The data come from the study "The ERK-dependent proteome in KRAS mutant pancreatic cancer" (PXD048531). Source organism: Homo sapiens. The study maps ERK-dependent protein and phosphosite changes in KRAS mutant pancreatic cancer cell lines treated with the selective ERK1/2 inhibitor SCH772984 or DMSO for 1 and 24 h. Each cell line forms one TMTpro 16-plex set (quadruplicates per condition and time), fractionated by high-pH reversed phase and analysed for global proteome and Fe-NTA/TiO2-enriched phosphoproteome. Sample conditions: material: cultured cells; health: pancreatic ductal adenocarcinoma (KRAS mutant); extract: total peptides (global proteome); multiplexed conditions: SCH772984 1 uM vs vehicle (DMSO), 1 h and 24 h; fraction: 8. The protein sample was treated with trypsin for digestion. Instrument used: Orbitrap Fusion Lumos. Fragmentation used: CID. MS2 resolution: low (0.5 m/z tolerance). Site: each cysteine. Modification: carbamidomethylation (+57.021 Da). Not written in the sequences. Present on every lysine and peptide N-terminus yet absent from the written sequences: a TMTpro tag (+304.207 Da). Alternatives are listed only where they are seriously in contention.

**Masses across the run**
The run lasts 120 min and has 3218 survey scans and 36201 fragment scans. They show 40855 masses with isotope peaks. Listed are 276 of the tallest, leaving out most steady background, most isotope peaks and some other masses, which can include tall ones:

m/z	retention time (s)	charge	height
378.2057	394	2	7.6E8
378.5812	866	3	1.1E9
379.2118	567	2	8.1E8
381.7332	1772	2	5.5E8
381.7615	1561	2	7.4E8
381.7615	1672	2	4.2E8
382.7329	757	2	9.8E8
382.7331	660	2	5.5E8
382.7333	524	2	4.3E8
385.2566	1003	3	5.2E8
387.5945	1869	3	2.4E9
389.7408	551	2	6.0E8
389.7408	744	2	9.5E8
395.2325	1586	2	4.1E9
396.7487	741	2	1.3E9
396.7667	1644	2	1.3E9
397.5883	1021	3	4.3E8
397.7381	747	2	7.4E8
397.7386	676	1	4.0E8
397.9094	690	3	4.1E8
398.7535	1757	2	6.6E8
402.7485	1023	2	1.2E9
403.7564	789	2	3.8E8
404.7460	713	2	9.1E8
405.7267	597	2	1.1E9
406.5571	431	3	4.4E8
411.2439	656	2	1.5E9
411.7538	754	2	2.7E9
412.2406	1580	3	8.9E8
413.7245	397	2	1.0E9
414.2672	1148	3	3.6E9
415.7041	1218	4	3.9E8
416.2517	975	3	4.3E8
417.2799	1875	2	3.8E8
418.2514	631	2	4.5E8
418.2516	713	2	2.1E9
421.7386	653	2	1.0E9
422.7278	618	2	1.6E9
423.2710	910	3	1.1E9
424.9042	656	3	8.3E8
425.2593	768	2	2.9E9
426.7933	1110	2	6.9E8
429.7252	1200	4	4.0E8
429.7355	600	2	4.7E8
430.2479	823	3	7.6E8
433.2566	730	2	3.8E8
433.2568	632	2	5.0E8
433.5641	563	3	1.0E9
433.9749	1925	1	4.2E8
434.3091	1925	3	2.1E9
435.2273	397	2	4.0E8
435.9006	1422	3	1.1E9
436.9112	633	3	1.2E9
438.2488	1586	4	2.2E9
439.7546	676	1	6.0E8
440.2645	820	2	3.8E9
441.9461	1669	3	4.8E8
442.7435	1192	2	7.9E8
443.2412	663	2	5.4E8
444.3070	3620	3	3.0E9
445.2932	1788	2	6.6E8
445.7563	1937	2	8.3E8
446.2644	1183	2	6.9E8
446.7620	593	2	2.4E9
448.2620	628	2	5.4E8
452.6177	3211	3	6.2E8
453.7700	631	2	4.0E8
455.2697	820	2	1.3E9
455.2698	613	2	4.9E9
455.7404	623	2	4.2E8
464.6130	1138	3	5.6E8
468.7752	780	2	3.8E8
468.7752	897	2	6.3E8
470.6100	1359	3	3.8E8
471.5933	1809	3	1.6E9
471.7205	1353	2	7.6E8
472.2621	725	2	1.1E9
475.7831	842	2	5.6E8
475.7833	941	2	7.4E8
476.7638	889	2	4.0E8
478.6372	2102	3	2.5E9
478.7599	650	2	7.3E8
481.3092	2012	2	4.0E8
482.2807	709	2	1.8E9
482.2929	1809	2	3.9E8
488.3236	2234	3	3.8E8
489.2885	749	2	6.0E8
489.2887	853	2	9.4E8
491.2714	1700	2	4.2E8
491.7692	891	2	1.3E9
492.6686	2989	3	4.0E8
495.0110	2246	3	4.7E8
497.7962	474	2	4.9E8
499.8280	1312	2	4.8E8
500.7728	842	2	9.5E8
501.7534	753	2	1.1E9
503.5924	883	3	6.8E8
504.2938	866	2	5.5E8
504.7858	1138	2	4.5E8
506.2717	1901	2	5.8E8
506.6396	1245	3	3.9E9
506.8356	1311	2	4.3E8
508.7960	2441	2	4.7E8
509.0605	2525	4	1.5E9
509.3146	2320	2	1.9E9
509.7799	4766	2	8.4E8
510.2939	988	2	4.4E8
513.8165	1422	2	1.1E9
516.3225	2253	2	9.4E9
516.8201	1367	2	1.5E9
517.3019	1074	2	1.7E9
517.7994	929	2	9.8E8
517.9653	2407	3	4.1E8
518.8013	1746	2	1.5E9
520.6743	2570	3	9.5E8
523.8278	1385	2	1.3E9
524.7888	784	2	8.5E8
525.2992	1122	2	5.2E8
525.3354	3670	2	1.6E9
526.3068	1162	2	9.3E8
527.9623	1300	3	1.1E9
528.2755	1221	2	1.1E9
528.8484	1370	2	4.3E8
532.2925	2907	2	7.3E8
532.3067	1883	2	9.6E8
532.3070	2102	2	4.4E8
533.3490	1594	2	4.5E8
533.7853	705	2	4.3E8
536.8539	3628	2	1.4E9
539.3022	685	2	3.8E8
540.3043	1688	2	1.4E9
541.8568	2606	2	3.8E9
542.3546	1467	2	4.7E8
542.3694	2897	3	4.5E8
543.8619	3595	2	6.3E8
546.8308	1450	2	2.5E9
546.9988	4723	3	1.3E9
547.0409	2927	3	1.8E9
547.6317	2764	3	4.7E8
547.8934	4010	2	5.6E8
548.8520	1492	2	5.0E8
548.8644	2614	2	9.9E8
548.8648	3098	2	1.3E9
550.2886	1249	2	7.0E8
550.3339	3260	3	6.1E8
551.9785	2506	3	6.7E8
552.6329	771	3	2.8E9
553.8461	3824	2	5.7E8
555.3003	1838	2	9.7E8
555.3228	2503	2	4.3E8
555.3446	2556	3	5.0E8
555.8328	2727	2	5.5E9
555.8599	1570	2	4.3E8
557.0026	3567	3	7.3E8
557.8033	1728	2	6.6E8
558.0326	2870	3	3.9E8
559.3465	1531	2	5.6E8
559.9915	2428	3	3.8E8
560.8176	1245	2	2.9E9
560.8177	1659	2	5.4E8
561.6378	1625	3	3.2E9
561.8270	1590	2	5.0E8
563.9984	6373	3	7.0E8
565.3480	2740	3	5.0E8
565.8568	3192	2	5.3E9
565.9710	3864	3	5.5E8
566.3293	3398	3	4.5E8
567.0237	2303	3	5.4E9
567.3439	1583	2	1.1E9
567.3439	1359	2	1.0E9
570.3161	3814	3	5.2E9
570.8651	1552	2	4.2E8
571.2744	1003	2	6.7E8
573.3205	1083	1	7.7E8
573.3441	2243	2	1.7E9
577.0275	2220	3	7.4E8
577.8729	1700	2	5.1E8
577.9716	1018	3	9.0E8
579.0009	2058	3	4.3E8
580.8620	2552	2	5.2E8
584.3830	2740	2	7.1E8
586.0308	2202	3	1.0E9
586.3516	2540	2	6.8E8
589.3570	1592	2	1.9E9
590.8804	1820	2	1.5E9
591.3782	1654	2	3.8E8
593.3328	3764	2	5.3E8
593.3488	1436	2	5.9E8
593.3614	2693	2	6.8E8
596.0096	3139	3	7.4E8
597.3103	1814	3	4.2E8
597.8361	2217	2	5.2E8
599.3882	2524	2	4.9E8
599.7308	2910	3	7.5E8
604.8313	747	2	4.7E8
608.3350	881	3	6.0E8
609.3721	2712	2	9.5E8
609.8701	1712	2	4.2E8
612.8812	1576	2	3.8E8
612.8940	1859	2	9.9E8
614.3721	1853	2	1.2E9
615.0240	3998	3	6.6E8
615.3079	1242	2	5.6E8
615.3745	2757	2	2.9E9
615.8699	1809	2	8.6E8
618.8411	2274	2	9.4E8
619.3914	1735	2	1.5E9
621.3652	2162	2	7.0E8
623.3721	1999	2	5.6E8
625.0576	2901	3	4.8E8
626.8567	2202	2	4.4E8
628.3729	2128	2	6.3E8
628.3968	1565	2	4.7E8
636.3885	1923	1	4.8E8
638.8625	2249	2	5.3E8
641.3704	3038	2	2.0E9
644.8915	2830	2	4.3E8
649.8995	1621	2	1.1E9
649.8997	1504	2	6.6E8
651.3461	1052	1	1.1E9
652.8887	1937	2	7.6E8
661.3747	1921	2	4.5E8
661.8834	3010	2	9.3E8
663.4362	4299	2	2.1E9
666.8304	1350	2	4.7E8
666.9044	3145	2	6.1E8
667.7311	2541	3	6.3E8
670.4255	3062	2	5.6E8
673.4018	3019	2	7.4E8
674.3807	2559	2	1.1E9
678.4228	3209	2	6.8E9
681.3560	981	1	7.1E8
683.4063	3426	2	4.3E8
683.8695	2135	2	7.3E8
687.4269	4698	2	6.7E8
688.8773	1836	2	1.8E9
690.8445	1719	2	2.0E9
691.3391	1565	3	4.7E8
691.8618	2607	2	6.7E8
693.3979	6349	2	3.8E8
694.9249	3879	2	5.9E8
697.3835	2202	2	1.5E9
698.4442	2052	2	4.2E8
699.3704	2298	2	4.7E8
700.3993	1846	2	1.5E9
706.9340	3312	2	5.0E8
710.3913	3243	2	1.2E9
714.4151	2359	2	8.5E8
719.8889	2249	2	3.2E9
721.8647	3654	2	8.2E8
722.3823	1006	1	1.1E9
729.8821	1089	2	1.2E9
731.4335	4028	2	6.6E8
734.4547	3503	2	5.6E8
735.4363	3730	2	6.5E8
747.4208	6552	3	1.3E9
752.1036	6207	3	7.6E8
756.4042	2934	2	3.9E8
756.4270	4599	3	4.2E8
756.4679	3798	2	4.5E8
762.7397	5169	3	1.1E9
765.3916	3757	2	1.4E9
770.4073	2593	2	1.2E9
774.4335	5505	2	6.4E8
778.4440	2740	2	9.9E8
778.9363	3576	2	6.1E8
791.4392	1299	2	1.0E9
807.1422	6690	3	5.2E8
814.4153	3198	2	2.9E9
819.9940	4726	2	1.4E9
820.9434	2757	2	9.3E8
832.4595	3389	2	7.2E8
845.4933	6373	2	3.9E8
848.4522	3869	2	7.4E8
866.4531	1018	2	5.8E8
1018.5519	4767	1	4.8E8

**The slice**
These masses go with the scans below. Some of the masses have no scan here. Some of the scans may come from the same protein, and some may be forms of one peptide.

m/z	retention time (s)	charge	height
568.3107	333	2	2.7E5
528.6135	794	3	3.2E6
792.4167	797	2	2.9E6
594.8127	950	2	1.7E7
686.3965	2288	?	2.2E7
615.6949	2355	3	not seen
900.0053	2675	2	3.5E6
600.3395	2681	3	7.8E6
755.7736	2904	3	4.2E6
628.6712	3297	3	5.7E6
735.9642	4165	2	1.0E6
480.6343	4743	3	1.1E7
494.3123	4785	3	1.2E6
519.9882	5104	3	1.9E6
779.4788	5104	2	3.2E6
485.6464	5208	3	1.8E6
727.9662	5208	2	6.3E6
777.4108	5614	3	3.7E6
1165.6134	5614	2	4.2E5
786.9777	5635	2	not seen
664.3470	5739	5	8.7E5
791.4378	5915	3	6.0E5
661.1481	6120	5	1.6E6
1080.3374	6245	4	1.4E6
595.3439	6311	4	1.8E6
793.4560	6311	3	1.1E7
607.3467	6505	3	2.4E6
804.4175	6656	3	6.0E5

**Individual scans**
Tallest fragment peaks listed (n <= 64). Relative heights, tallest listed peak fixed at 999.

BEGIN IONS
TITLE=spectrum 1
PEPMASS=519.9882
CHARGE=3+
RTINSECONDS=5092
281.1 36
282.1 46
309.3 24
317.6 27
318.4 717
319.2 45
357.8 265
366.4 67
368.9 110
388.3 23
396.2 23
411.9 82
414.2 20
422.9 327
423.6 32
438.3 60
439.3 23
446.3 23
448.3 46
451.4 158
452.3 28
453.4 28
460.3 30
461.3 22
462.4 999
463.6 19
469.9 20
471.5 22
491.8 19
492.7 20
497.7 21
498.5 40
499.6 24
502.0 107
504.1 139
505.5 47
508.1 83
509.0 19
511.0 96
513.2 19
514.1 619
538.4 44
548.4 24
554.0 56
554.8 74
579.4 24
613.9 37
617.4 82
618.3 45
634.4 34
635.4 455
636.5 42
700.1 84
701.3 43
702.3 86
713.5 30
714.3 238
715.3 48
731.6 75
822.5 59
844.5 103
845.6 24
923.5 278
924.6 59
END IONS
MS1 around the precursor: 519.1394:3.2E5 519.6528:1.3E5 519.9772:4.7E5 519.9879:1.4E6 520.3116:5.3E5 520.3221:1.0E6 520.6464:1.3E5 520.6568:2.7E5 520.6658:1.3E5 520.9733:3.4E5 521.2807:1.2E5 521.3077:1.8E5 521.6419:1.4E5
Best hit: LGFSLTPSK 0.95
Interpreted peaks: 451.4 = y1 +K | 538.4 = y2 +S | 635.4 = y3 +P | 318.4 = y3 2+ | 368.9 = y4 2+ +T | 822.5 = b5 | 411.9 = b5 2+ | 923.5 = b6 +T | 462.4 = b6 2+ | 511.0 = b7 2+ +P | 617.4 = y3-H2O | 502.0 = b7-H2O 2+ | 514.1 = p-H2O 3+ | 452.3 = y1 13C | 636.5 = y3 13C | 924.6 = b6 13C

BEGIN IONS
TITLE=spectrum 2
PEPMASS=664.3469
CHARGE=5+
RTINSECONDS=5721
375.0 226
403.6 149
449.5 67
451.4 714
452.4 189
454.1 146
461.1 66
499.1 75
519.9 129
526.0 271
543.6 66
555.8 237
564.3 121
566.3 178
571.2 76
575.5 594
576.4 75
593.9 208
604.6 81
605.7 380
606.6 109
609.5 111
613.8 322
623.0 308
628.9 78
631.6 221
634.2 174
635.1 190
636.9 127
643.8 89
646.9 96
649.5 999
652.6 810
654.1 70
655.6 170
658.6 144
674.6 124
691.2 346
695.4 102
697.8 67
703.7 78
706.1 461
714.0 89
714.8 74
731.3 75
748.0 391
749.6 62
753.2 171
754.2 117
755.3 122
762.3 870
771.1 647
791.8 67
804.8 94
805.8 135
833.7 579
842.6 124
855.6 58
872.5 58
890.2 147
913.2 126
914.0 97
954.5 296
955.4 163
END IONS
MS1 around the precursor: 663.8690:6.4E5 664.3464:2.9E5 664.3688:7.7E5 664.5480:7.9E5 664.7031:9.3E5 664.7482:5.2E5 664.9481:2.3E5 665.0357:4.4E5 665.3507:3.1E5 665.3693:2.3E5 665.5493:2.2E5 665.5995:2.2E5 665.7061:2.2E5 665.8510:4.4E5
Best hit: M[+15.9949]HDYDGNNLLDGLELSTAITHVHK 0.99
Interpreted peaks: 451.4 = y1 +K | 649.5 = y9 2+ | 706.1 = y10 2+ +L | 855.6 = y13 2+ +GLE | 913.2 = y14 2+ +D | 634.2 = b8 2+ | 691.2 = b9 2+ +L | 833.7 = b12 2+ +LDG | 890.2 = b13 2+ +L | 954.5 = b14 2+ +E | 452.4 = y1 13C

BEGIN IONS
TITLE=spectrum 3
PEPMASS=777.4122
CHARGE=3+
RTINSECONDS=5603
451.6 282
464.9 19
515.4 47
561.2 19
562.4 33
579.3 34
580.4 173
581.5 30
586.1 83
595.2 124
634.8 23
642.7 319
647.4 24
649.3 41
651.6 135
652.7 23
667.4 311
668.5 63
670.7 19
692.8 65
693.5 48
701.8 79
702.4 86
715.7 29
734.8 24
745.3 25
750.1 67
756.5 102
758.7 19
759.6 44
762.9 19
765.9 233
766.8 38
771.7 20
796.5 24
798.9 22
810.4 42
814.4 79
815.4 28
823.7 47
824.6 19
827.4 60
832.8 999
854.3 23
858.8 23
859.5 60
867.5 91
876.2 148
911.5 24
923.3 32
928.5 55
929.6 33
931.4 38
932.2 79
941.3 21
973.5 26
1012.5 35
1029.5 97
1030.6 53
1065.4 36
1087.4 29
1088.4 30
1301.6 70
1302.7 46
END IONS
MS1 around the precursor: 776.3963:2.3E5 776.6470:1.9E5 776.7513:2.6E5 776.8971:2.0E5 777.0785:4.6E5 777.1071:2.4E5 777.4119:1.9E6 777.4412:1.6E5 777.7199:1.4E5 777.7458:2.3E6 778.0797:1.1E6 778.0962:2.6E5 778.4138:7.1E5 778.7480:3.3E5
Best hit: NDLYYNTITNFSEK 0.99
Interpreted peaks: 580.4 = y2 +EK | 667.4 = y3 +S | 814.4 = y4 +F | 928.5 = y5 +N | 1029.5 = y6 +T | 647.4 = b3 +NDL | 810.4 = b4 +Y | 973.5 = b5 +Y | 1087.4 = b6 +N | 595.2 = b7 2+ +T | 1301.6 = b8 +I | 651.6 = b8 2+ | 832.8 = b11 2+ +TNF | 876.2 = b12 2+ +S | 562.4 = y2-H2O | 796.5 = y4-H2O | 911.5 = y5-NH3 | 1012.5 = y6-NH3 | 586.1 = b7-H2O 2+ | 642.7 = b8-H2O 2+ | 581.5 = y2 13C | 668.5 = y3 13C | 815.4 = y4 13C | 929.6 = y5 13C | 1030.6 = y6 13C | 1302.7 = b8 13C

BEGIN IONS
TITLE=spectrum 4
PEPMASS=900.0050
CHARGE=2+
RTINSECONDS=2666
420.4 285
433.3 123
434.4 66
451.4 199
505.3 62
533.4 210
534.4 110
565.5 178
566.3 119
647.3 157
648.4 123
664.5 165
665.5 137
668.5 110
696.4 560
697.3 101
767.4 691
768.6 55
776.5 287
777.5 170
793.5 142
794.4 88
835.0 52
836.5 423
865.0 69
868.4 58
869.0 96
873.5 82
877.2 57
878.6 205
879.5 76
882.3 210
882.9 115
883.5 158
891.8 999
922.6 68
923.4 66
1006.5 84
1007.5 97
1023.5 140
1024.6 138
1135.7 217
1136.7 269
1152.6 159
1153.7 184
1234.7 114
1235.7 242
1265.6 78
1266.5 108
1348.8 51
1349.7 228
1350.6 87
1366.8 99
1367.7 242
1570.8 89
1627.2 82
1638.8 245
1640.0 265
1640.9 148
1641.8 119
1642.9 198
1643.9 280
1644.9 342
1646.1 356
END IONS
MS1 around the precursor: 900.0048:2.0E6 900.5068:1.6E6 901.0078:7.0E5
Best hit: QTIETEEVNK 0.99
Interpreted peaks: 451.4 = y1 +K | 565.5 = y2 +N | 664.5 = y3 +V | 793.5 = y4 +E | 922.6 = y5 +E | 1023.5 = y6 +T | 1152.6 = y7 +E | 1265.6 = y8 +I | 1366.8 = y9 +T | 433.3 = b1 +Q | 534.4 = b2 +T | 776.5 = b4 +IE | 1006.5 = b6 +TE | 1135.7 = b7 +E | 1234.7 = b8 +V | 1349.7 = y9-NH3 | 777.5 = b4 13C | 794.4 = y4 13C | 1350.6 = y9-NH3 13C

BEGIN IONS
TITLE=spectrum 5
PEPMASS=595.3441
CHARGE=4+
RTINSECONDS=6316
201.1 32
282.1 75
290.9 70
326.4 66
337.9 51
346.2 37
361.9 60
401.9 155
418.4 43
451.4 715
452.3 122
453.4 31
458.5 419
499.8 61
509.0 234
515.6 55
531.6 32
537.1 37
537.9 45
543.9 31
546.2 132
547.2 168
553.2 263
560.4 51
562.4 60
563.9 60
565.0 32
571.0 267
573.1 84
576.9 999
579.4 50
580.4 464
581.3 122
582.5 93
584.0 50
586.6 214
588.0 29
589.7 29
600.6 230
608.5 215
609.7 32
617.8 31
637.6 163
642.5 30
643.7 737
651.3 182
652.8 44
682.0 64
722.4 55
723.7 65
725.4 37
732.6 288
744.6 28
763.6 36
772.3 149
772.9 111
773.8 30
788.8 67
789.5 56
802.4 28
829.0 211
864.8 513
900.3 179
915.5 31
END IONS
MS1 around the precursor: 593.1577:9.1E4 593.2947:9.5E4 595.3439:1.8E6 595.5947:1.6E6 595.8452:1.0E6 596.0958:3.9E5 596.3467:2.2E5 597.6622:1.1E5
Best hit: LQQQLTQAAQELAAEK 0.99
Interpreted peaks: 451.4 = y1 +K | 580.4 = y2 +E | 651.3 = y3 +A | 722.4 = y4 +A | 617.8 = y9 2+ | 682.0 = y10 2+ +Q | 732.6 = y11 2+ +T | 546.2 = b2 +LQ | 802.4 = b4 +QQ | 401.9 = b4 2+ | 915.5 = b5 +L | 458.5 = b5 2+ | 509.0 = b6 2+ +T | 608.5 = b8 2+ +QA | 643.7 = b9 2+ +A | 772.3 = b11 2+ +QE | 829.0 = b12 2+ +L | 864.8 = b13 2+ +A | 900.3 = b14 2+ +A | 562.4 = y2-H2O | 452.3 = y1 13C | 581.3 = y2 13C

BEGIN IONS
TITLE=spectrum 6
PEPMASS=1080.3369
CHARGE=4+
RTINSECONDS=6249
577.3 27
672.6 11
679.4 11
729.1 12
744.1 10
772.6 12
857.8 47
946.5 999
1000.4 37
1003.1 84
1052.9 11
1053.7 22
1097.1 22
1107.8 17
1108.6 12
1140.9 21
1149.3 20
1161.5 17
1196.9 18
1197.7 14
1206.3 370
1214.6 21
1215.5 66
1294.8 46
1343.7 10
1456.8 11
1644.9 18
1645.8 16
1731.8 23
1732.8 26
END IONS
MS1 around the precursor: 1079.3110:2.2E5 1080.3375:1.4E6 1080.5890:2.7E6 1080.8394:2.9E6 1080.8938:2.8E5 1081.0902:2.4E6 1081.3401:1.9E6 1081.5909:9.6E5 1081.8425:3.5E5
Best hit: GSQPPSTLAAELSTSPAVQSTLPPPLPVATQHICEK 0.90
Interpreted peaks: 946.5 = y14 2+ | 577.3 = b3 +GSQ | 1343.7 = b11 | 1644.9 = b14 +LST | 1731.8 = b15 +S | 1000.4 = b18 2+ +PAV | 1149.3 = b21-H2O 2+ | 1645.8 = b14 13C | 1732.8 = b15 13C

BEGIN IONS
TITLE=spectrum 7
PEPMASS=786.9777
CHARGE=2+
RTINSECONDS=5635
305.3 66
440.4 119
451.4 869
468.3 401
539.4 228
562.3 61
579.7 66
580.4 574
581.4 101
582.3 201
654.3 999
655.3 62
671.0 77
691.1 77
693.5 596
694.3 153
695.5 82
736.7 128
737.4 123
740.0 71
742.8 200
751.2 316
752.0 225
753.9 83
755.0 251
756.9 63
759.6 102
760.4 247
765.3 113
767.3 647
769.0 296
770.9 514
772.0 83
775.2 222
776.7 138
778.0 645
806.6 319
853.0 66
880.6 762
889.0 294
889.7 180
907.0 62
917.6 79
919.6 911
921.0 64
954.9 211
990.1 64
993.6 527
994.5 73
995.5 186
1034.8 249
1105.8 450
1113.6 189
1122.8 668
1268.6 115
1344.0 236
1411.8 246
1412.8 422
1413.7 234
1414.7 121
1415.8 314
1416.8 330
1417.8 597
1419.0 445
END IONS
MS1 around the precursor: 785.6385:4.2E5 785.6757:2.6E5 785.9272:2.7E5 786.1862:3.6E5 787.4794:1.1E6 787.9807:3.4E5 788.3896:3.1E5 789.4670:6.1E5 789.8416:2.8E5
Best hit: YADLLLEK 0.99
Interpreted peaks: 451.4 = y1 +K | 580.4 = y2 +E | 693.5 = y3 +L | 806.6 = y4 +L | 919.6 = y5 +L | 1034.8 = y6 +D | 1105.8 = y7 +A | 468.3 = b1 +Y | 539.4 = b2 +A | 654.3 = b3 +D | 767.3 = b4 +L | 880.6 = b5 +L | 993.6 = b6 +L | 1122.8 = b7 +E | 562.3 = y2-H2O | 440.4 = a1 | 778.0 = p-H2O 2+ | 581.4 = y2 13C | 655.3 = b3 13C | 694.3 = y3 13C | 994.5 = b6 13C

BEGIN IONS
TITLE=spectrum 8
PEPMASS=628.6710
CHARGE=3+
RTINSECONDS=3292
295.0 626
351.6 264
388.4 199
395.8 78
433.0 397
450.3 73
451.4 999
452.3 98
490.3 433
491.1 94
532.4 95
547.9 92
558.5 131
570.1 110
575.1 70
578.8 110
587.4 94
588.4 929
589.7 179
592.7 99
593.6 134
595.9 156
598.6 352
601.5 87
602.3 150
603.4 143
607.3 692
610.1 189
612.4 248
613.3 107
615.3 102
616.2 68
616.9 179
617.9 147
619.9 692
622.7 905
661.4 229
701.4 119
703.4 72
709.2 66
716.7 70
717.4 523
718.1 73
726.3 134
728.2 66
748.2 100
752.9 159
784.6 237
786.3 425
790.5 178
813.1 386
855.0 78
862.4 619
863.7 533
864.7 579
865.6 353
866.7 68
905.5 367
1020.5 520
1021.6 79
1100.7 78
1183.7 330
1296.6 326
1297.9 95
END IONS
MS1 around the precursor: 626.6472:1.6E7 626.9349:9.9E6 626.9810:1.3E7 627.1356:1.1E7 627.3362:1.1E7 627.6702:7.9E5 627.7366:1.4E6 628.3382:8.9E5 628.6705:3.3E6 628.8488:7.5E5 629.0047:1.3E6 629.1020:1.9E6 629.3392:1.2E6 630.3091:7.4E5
Best hit: NLEEDDYLHK 0.99
Interpreted peaks: 451.4 = y1 +K | 588.4 = y2 +H | 295.0 = y2 2+ | 701.4 = y3 +L | 864.7 = y4 +Y | 433.0 = y4 2+ | 490.3 = y5 2+ +D | 547.9 = y6 2+ +D | 612.4 = y7 2+ +E | 532.4 = b2 +NL | 661.4 = b3 +E | 790.5 = b4 +E | 395.8 = b4 2+ | 905.5 = b5 +D | 1020.5 = b6 +D | 1183.7 = b7 +Y | 592.7 = b7 2+ | 1296.6 = b8 +L | 717.4 = b9 2+ +H | 622.7 = p-H2O 3+ | 452.3 = y1 13C | 865.6 = y4 13C | 1021.6 = b6 13C

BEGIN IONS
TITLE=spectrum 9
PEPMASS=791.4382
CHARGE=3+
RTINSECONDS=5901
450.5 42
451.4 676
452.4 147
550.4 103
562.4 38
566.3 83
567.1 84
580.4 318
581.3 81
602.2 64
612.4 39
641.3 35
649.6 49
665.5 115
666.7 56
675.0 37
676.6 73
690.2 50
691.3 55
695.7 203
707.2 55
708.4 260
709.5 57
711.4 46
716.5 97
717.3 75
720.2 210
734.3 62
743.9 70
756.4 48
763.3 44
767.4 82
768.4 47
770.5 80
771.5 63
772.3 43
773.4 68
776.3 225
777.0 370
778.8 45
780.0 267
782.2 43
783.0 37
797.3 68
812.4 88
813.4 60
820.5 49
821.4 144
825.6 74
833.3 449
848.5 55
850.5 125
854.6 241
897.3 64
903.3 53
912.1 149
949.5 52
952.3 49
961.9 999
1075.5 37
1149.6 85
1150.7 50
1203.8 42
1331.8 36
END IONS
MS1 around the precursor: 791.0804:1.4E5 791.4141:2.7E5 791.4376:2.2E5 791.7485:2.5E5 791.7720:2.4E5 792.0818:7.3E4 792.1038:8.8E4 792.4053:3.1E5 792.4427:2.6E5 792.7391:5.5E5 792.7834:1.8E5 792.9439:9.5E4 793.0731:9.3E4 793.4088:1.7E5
Best hit: LTNSQTSLCEILQEK 0.99
Interpreted peaks: 451.4 = y1 +K | 580.4 = y2 +E | 708.4 = y3 +Q | 821.4 = y4 +L | 612.4 = y7 2+ +CEI | 848.5 = b5 | 949.5 = b6 +T | 1149.6 = b8 +SL | 720.2 = b10 2+ +CE | 776.3 = b11 2+ +I | 833.3 = b12 2+ +L | 961.9 = b14 2+ +QE | 562.4 = y2-H2O | 566.3 = b8-H2O 2+ | 767.4 = b11-H2O 2+ | 820.5 = a5 | 452.4 = y1 13C | 581.3 = y2 13C | 709.5 = y3 13C | 1150.7 = b8 13C

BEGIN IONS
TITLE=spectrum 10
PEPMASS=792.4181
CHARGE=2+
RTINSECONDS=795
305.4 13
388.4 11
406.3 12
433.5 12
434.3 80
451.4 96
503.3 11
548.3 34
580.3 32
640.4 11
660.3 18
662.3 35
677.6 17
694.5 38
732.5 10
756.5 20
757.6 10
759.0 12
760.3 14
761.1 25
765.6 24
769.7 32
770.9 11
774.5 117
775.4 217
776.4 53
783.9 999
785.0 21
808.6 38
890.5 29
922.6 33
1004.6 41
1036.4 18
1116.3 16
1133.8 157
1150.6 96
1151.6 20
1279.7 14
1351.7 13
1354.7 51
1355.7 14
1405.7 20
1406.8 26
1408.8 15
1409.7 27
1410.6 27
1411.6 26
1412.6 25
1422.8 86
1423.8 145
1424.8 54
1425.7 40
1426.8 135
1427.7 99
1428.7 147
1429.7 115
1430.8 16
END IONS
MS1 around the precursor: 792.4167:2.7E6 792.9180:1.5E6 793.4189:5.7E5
Best hit: ENNNNNEK 0.99
Interpreted peaks: 451.4 = y1 +K | 580.3 = y2 +E | 694.5 = y3 +N | 808.6 = y4 +N | 922.6 = y5 +N | 1150.6 = y7 +NN | 434.3 = b1 +E | 548.3 = b2 +N | 662.3 = b3 +N | 890.5 = b5 +NN | 1004.6 = b6 +N | 1133.8 = b7 or y7-NH3 | 783.9 = p-H2O 2+ | 1151.6 = y7 13C

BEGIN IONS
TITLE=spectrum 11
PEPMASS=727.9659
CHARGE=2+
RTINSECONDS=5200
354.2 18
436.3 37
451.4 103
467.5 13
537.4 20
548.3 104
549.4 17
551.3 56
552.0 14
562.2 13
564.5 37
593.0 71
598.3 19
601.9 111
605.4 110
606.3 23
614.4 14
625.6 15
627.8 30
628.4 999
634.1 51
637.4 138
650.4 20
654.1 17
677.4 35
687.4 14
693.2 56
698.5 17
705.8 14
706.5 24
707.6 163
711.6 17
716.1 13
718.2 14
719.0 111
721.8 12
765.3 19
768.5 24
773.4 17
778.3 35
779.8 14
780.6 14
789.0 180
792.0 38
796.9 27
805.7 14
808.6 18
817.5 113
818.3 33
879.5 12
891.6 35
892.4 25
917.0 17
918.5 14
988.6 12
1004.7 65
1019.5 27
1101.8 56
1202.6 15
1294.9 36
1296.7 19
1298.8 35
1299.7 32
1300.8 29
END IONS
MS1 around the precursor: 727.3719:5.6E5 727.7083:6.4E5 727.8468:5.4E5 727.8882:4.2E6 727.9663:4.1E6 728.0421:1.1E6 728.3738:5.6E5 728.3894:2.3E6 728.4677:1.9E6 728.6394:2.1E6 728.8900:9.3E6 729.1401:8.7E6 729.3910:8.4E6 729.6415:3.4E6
Best hit: MTLQLIK 0.90
Interpreted peaks: 451.4 = y1 +K | 564.5 = y2 +I | 436.3 = b1 +M | 650.4 = b3 +TL | 891.6 = b5 +QL | 1004.7 = b6 +I | 719.0 = p-H2O 2+ | 892.4 = b5 13C

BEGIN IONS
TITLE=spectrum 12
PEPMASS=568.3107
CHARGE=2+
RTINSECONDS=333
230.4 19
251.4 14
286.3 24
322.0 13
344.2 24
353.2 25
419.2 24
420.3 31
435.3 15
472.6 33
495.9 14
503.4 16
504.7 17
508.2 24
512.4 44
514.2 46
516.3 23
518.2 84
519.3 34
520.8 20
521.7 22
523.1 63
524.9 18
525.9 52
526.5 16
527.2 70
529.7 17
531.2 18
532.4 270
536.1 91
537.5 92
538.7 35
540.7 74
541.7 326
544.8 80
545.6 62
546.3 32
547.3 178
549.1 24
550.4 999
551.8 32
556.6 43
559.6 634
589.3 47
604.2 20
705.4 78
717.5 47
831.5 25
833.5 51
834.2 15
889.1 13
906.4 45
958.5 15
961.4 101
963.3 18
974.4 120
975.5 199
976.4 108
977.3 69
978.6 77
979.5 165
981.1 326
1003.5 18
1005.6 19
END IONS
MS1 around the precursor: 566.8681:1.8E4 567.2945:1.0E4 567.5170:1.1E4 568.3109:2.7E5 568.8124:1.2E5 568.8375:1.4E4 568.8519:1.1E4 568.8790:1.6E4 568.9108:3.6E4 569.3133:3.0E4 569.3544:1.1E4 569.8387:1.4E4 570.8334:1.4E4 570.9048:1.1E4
Best hit: NQGTQQR 0.85; or something unlisted 0.15
Interpreted peaks: 532.4 = y4 | 589.3 = y5 +G | 717.5 = y6 +Q | 419.2 = b1 +N | 547.3 = b2 +Q | 705.4 = b4 +GT | 833.5 = b5 +Q | 961.4 = b6 +Q | 514.2 = y4-H2O | 559.6 = p-H2O 2+

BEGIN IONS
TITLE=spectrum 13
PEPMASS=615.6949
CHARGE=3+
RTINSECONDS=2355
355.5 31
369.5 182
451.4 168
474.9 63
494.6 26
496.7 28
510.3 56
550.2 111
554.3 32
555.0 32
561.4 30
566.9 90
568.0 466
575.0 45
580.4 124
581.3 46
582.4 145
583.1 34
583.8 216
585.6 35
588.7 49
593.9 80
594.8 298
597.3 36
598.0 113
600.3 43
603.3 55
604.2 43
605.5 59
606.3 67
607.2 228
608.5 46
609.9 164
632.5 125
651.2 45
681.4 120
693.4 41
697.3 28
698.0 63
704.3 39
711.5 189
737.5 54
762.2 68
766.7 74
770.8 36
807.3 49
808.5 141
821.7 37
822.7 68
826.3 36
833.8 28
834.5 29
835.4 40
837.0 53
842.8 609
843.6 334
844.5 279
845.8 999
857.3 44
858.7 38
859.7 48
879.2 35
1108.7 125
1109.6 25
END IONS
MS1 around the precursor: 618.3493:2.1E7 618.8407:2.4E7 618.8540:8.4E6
Best hit: KPNADEMK 0.99
Interpreted peaks: 451.4 = y1 +K | 582.4 = y2 +M | 711.5 = y3 +E | 1108.7 = y7 | 555.0 = y7 2+ | 737.5 = b1 +K | 369.5 = b1 2+ | 834.5 = b2 +P | 568.0 = b5 2+ +NAD | 632.5 = b6 2+ +E | 698.0 = b7 2+ +M | 808.5 = y4-H2O | 609.9 = p-H2O 3+ | 1109.6 = y7 13C

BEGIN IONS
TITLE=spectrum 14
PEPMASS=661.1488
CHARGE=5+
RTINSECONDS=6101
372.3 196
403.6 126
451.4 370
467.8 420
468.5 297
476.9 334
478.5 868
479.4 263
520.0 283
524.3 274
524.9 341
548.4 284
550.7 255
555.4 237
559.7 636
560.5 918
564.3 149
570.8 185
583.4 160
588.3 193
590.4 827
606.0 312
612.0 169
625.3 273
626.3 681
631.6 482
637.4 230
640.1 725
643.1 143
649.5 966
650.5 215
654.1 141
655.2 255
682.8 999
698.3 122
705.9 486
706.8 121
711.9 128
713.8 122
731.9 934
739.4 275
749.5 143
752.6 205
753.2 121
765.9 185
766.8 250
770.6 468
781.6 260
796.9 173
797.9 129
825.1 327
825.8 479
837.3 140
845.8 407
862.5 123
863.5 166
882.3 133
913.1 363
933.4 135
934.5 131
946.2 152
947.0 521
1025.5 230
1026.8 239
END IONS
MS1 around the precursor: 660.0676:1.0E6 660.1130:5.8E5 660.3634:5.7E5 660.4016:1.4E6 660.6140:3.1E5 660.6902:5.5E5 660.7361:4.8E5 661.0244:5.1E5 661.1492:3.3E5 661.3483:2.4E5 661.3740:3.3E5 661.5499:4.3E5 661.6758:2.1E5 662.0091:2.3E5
Compared with scan 2, this peptide measures about 15.99 Da lighter. Recurring here: scan 2's y1, y9 2+ and y14 2+. Shifted by that mass, divided by the ion's charge: that scan's b8 2+ to 626.3, b9 2+ to 682.8, b12 2+ to 825.8.
Best hit: MHDYDGNNLLDGLELSTAITHVHK 0.99
Interpreted peaks: 451.4 = y1 +K | 588.3 = y2 +H | 520.0 = y6 2+ | 606.0 = y8 2+ +TA | 649.5 = y9 2+ +S | 770.6 = y11 2+ +EL | 913.1 = y14 2+ +DGL | 626.3 = b8 2+ | 682.8 = b9 2+ +L | 739.4 = b10 2+ +L | 796.9 = b11 2+ +D | 825.8 = b12 2+ +G | 555.4 = b2-H2O or y7 2+

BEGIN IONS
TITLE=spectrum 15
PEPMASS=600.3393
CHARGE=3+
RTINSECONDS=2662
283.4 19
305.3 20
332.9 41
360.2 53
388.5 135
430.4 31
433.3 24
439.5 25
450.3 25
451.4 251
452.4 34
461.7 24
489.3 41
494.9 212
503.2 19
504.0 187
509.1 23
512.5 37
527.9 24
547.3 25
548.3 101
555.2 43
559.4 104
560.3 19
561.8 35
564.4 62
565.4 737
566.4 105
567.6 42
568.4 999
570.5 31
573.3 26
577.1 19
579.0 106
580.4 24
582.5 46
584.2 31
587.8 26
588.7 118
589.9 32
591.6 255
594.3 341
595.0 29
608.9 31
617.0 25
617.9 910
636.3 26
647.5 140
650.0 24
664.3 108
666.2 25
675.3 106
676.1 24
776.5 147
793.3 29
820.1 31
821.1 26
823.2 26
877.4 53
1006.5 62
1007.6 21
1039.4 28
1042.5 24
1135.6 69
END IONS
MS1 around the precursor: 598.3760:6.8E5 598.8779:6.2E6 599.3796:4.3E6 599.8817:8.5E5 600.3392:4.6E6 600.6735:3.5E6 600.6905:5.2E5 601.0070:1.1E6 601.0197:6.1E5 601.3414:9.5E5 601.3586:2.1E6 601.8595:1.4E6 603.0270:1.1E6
Same neutral mass as scan 4, at another charge and at about the same time. Recurring here: scan 4's b4, b6, b7, y1, y2 and y3.
Best hit: QTIETEEVNK 0.99
Interpreted peaks: 451.4 = y1 +K | 565.4 = y2 +N | 664.3 = y3 +V | 461.7 = y5 2+ +EE | 512.5 = y6 2+ +T | 647.5 = b3 +QTI | 776.5 = b4 +E | 877.4 = b5 +T | 1006.5 = b6 +E | 504.0 = b6 2+ | 1135.6 = b7 +E | 568.4 = b7 2+ | 617.9 = b8 2+ +V | 547.3 = y2-H2O | 548.3 = y2-NH3 | 494.9 = b6-H2O 2+ | 559.4 = b7-H2O 2+ | 594.3 = p-H2O 3+ | 452.4 = y1 13C | 566.4 = y2 13C | 1007.6 = b6 13C

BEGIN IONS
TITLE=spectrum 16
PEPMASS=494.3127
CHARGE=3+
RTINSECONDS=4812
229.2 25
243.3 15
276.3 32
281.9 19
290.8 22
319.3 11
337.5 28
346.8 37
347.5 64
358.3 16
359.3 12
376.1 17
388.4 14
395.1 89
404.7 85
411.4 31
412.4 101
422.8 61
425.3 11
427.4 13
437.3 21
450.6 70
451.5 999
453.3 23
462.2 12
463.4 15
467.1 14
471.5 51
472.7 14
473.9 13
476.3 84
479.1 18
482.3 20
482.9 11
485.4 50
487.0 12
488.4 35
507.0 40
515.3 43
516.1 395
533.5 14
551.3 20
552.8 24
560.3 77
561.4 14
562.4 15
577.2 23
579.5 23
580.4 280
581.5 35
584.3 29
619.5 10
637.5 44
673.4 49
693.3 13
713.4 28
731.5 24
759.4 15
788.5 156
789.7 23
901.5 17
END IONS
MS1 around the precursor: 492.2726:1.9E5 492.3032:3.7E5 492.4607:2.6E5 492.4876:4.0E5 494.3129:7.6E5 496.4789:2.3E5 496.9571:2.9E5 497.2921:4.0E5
Best hit: AAILDLEK 0.99
Interpreted peaks: 580.4 = y2 +EK | 290.8 = y2 2+ | 404.7 = y4 2+ +DL | 560.3 = b3 +AAI | 673.4 = b4 +L | 337.5 = b4 2+ | 788.5 = b5 +D | 395.1 = b5 2+ | 516.1 = b7 2+ +LE | 451.5 = y1 or b6 2+ | 561.4 = b3 13C | 581.5 = y2 13C

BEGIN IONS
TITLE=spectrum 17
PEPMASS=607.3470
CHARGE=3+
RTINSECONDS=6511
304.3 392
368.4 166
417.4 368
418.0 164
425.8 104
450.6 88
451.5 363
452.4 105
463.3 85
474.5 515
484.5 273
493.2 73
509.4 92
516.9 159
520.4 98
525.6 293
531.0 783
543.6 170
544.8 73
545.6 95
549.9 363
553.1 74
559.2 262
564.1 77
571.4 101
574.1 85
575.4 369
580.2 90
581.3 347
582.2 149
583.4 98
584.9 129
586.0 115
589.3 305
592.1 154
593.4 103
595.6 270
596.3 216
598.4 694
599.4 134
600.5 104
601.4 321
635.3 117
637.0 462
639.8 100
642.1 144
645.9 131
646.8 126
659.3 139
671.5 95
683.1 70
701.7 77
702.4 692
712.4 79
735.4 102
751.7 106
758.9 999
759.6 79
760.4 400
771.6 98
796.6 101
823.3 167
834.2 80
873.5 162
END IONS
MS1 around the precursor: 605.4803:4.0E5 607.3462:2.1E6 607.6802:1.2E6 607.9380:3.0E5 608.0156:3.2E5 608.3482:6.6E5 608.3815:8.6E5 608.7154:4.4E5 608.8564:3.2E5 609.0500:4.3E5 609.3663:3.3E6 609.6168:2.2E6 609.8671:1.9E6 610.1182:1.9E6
Best hit: AACGAVLLTELLER 0.99
Interpreted peaks: 304.3 = y2 +ER | 417.4 = y3 +L | 659.3 = y5 +EL | 760.4 = y6 +T | 873.5 = y7 +L | 543.6 = y9 2+ +VL | 735.4 = b5 | 474.5 = b7 2+ +VL | 531.0 = b8 2+ +L | 581.3 = b9 2+ +T | 645.9 = b10 2+ +E | 702.4 = b11 2+ +L | 758.9 = b12 2+ +L | 637.0 = b10-H2O 2+ | 601.4 = p-H2O 3+

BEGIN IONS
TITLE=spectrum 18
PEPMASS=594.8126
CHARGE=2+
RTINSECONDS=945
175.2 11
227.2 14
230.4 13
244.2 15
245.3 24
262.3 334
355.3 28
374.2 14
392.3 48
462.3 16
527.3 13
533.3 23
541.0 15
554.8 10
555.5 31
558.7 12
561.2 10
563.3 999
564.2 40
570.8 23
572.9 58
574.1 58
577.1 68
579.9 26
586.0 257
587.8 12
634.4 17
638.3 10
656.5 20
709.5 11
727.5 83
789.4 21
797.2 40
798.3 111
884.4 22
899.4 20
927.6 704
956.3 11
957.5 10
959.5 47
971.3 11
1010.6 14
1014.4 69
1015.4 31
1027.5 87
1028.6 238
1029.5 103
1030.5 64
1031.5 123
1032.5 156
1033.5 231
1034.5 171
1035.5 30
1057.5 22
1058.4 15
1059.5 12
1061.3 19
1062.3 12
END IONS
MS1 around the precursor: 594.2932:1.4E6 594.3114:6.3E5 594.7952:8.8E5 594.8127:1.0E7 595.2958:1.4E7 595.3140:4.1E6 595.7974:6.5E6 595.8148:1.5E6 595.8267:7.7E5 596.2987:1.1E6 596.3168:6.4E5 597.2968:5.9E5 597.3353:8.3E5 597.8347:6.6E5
Best hit: SYTAAESR 0.99
Interpreted peaks: 262.3 = y2 +SR | 533.3 = y5 +AAE | 392.3 = b1 +S | 555.5 = b2 +Y | 727.5 = b4 +TA | 798.3 = b5 +A | 927.6 = b6 +E | 1014.4 = b7 +S | 245.3 = y2-NH3 | 586.0 = p-H2O 2+ | 1015.4 = b7 13C

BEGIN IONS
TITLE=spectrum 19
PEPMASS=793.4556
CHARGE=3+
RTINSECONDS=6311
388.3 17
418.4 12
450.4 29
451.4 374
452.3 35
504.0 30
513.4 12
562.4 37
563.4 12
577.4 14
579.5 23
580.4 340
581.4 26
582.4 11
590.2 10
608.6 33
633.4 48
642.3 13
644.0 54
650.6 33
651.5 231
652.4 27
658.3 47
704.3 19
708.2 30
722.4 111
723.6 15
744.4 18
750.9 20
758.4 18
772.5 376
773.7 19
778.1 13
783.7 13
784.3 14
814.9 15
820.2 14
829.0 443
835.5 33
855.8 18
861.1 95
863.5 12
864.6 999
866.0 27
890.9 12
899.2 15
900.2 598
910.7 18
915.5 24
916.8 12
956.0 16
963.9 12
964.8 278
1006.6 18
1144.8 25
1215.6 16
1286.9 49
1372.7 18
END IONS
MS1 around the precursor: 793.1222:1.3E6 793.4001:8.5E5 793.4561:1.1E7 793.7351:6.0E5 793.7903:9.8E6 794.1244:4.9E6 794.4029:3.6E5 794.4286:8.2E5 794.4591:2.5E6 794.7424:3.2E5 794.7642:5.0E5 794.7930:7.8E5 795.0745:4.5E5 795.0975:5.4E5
Same neutral mass as scan 5, in a different charge state and at about the same time. Shared peaks include scan 5's b11 2+, b12 2+, b13 2+, b14 2+, y1, y2, y3 and y4.
Best hit: LQQQLTQAAQELAAEK 0.99
Interpreted peaks: 451.4 = y1 +K | 580.4 = y2 +E | 651.5 = y3 +A | 722.4 = y4 +A | 835.5 = y5 +L | 915.5 = b5 | 1144.8 = b7 +TQ | 608.6 = b8 2+ +A | 1286.9 = b9 +A | 644.0 = b9 2+ | 708.2 = b10 2+ +Q | 772.5 = b11 2+ +E | 829.0 = b12 2+ +L | 864.6 = b13 2+ +A | 900.2 = b14 2+ +A | 562.4 = y2-H2O | 633.4 = y3-H2O | 964.8 = y6 or b15 2+ | 452.3 = y1 13C | 563.4 = y2-H2O 13C | 581.4 = y2 13C | 652.4 = y3 13C | 723.6 = y4 13C

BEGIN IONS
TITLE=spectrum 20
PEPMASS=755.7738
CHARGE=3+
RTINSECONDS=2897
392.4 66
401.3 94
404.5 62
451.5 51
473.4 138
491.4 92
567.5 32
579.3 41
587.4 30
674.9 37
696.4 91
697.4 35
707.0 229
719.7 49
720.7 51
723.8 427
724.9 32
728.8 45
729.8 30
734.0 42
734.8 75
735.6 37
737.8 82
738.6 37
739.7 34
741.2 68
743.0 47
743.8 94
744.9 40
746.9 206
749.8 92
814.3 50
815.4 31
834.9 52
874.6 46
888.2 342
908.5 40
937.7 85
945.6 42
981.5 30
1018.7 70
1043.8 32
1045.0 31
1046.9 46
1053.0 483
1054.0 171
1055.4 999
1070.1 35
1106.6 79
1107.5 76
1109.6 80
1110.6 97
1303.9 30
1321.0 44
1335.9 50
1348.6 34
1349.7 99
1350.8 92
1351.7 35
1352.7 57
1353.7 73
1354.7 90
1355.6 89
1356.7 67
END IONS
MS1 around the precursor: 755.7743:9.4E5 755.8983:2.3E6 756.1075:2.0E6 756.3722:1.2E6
Best hit: SVPTTTAGATEAGPLRK 0.99
Interpreted peaks: 451.5 = y1 +K | 874.6 = y5 | 945.6 = y6 +A | 1303.9 = y10 | 888.2 = y15 2+ | 937.7 = y16 2+ +V | 392.4 = b1 +S | 491.4 = b2 +V | 696.4 = b12 2+ | 473.4 = y6 2+ or b2-H2O | 749.8 = p-H2O 3+

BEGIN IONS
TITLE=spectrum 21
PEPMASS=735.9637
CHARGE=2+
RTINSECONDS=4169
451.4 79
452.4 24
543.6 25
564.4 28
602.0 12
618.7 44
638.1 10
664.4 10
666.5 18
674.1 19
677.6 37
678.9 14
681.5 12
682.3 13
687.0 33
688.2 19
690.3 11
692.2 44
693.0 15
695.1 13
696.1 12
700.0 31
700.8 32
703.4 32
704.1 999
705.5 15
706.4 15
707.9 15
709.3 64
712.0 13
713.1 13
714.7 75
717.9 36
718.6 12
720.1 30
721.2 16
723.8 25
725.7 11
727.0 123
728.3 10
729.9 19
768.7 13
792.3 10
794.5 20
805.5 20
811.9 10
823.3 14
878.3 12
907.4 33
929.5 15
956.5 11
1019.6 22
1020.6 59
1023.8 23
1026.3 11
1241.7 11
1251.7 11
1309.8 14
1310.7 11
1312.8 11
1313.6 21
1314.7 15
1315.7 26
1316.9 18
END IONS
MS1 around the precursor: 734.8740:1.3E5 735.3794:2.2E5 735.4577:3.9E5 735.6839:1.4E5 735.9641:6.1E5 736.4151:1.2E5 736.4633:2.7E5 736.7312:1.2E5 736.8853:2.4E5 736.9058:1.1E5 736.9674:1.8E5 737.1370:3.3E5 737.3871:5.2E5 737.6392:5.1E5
Relative to scan 11, this peptide measures about 16.00 Da heavier. Recurring here: scan 11's y1 and y2. Shifted by that mass: that scan's b5 to 907.4, b6 to 1020.6.
Best hit: M[+15.9949]TLQLIK 0.65; or M[+15.9949]TQLILK 0.20
Interpreted peaks (best match): 451.4 = y1 +K | 564.4 = y2 +I | 677.6 = y3 +L | 805.5 = y4 +Q | 1019.6 = y6 +TL | 794.5 = b4 | 907.4 = b5 +L | 1020.6 = b6 +I | 727.0 = p-H2O 2+

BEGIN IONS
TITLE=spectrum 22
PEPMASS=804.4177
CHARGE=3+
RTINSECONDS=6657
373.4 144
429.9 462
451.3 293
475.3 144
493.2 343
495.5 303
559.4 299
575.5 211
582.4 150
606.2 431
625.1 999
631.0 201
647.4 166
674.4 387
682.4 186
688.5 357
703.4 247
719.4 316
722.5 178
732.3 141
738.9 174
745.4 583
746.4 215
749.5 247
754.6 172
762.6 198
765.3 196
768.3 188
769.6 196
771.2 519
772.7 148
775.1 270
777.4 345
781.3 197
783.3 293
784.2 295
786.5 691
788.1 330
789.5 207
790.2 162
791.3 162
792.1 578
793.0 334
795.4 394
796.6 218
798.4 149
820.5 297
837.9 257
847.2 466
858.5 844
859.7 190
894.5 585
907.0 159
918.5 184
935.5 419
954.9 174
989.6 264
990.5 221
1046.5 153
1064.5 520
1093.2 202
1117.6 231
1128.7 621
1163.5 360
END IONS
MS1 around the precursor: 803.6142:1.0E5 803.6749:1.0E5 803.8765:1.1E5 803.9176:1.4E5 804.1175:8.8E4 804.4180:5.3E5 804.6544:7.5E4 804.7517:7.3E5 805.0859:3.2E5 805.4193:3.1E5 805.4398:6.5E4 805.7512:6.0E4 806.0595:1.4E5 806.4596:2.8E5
Best hit: QAALGIMQMVEDTLIEHAH 0.99
Interpreted peaks: 493.2 = y4 | 606.2 = y5 +I | 719.4 = y6 +L | 820.5 = y7 +T | 935.5 = y8 +D | 1064.5 = y9 +E | 1163.5 = y10 +V | 582.4 = y10 2+ | 777.4 = y13 2+ +MQM | 688.5 = b4 | 745.4 = b5 +G | 858.5 = b6 +I | 989.6 = b7 +M | 1117.6 = b8 +Q | 625.1 = b9 2+ +M | 674.4 = b10 2+ +V | 738.9 = b11 2+ +E | 847.2 = b13 2+ +DT | 1093.2 = b17 2+ | 1128.7 = b18 2+ +A | 1046.5 = y9-H2O | 894.5 = b14-H2O 2+ | 475.3 = y4-H2O or y12 3+ | 575.5 = b3 or y15 3+ | 746.4 = b5 13C | 859.7 = b6 13C

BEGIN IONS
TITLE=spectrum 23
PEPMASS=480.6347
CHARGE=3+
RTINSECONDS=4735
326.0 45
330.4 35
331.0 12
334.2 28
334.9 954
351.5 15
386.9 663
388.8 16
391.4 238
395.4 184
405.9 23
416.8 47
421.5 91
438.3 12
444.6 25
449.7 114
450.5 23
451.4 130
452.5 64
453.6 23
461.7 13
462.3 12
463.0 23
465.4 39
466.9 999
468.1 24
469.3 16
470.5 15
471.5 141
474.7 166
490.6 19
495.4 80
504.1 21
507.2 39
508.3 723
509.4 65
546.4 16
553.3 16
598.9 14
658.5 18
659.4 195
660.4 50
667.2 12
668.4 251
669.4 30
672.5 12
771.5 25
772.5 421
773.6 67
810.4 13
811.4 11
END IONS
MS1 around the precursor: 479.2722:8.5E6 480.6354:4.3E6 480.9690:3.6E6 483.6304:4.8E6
Best hit: ALGLLCGK 0.99
Interpreted peaks: 451.4 = y1 +K | 508.3 = y2 +G | 668.4 = y3 +C | 334.9 = y3 2+ | 391.4 = y4 2+ +L | 659.4 = b4 | 330.4 = b4 2+ | 772.5 = b5 +L | 386.9 = b5 2+ | 466.9 = b6 2+ +C | 495.4 = b7 2+ +G | 474.7 = p-H2O 3+ | 509.4 = y2 13C | 660.4 = b4 13C | 669.4 = y3 13C | 773.6 = b5 13C

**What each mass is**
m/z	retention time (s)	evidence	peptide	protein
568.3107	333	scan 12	NQGTQQR	ZC3H14
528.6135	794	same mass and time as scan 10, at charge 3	ENNNNNEK	COIL
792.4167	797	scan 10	ENNNNNEK	COIL
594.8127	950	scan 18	SYTAAESR	ARHGAP4
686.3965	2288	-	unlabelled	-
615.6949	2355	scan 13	KPNADEMK	HLTF
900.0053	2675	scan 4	QTIETEEVNK	ARHGAP4
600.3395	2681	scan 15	QTIETEEVNK	ARHGAP4
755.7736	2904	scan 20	SVPTTTAGATEAGPLRK	ARHGAP4
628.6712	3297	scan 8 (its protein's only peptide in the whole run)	NLEEDDYLHK	STEAP1 (rests on one peptide)
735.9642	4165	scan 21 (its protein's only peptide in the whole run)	M[+15.9949]TLQLIK (uncertain)	PPAN, if the peptide is right (rests on one peptide)
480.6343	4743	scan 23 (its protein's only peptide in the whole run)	ALGLLCGK	NPC1 (rests on one peptide)
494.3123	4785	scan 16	AAILDLEK	EEA1
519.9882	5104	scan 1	LGFSLTPSK	COIL
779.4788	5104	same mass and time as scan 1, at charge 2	LGFSLTPSK	COIL
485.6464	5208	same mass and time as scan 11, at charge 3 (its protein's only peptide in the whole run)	MTLQLIK	PPAN (rests on one peptide)
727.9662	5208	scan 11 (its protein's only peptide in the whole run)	MTLQLIK	PPAN (rests on one peptide)
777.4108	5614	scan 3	NDLYYNTITNFSEK	HLTF
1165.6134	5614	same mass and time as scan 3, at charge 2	NDLYYNTITNFSEK	HLTF
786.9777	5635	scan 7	YADLLLEK	CDC5L
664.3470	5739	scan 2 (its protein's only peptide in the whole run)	M[+15.9949]HDYDGNNLLDGLELSTAITHVHK	MCFD2 (rests on one peptide)
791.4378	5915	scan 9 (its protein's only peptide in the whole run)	LTNSQTSLCEILQEK	ADCY9 (rests on one peptide)
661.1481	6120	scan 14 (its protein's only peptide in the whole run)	MHDYDGNNLLDGLELSTAITHVHK	MCFD2 (rests on one peptide)
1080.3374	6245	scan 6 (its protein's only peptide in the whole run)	GSQPPSTLAAELSTSPAVQSTLPPPLPVATQHICEK	RNF25 (rests on one peptide)
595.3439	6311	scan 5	LQQQLTQAAQELAAEK	EEA1
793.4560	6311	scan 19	LQQQLTQAAQELAAEK	EEA1
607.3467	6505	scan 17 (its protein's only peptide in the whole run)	AACGAVLLTELLER	SLC15A4 (rests on one peptide)
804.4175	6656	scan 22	QAALGIMQMVEDTLIEHAH	IDE

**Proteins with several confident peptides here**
- Scans 1 and 10: 2 peptides of Coilin (COIL, P38432). These scans cover residues 137-144 and 298-306 of its 576 residues.
- Scans 3 and 13: 2 peptides of Helicase-like transcription factor (HLTF, Q14527). These scans cover residues 268-281 and 989-996 of its 1009 residues.
- Scans 4, 15, 18 and 20: 3 peptides of Rho GTPase-activating protein 4 (ARHGAP4, P98171). These scans cover residues 199-215, 286-293 and 372-381 of its 946 residues.
- Scans 5, 16 and 19: 2 peptides of Early endosome antigen 1 (EEA1, Q15075). These scans cover residues 885-892 and 996-1011 of its 1411 residues.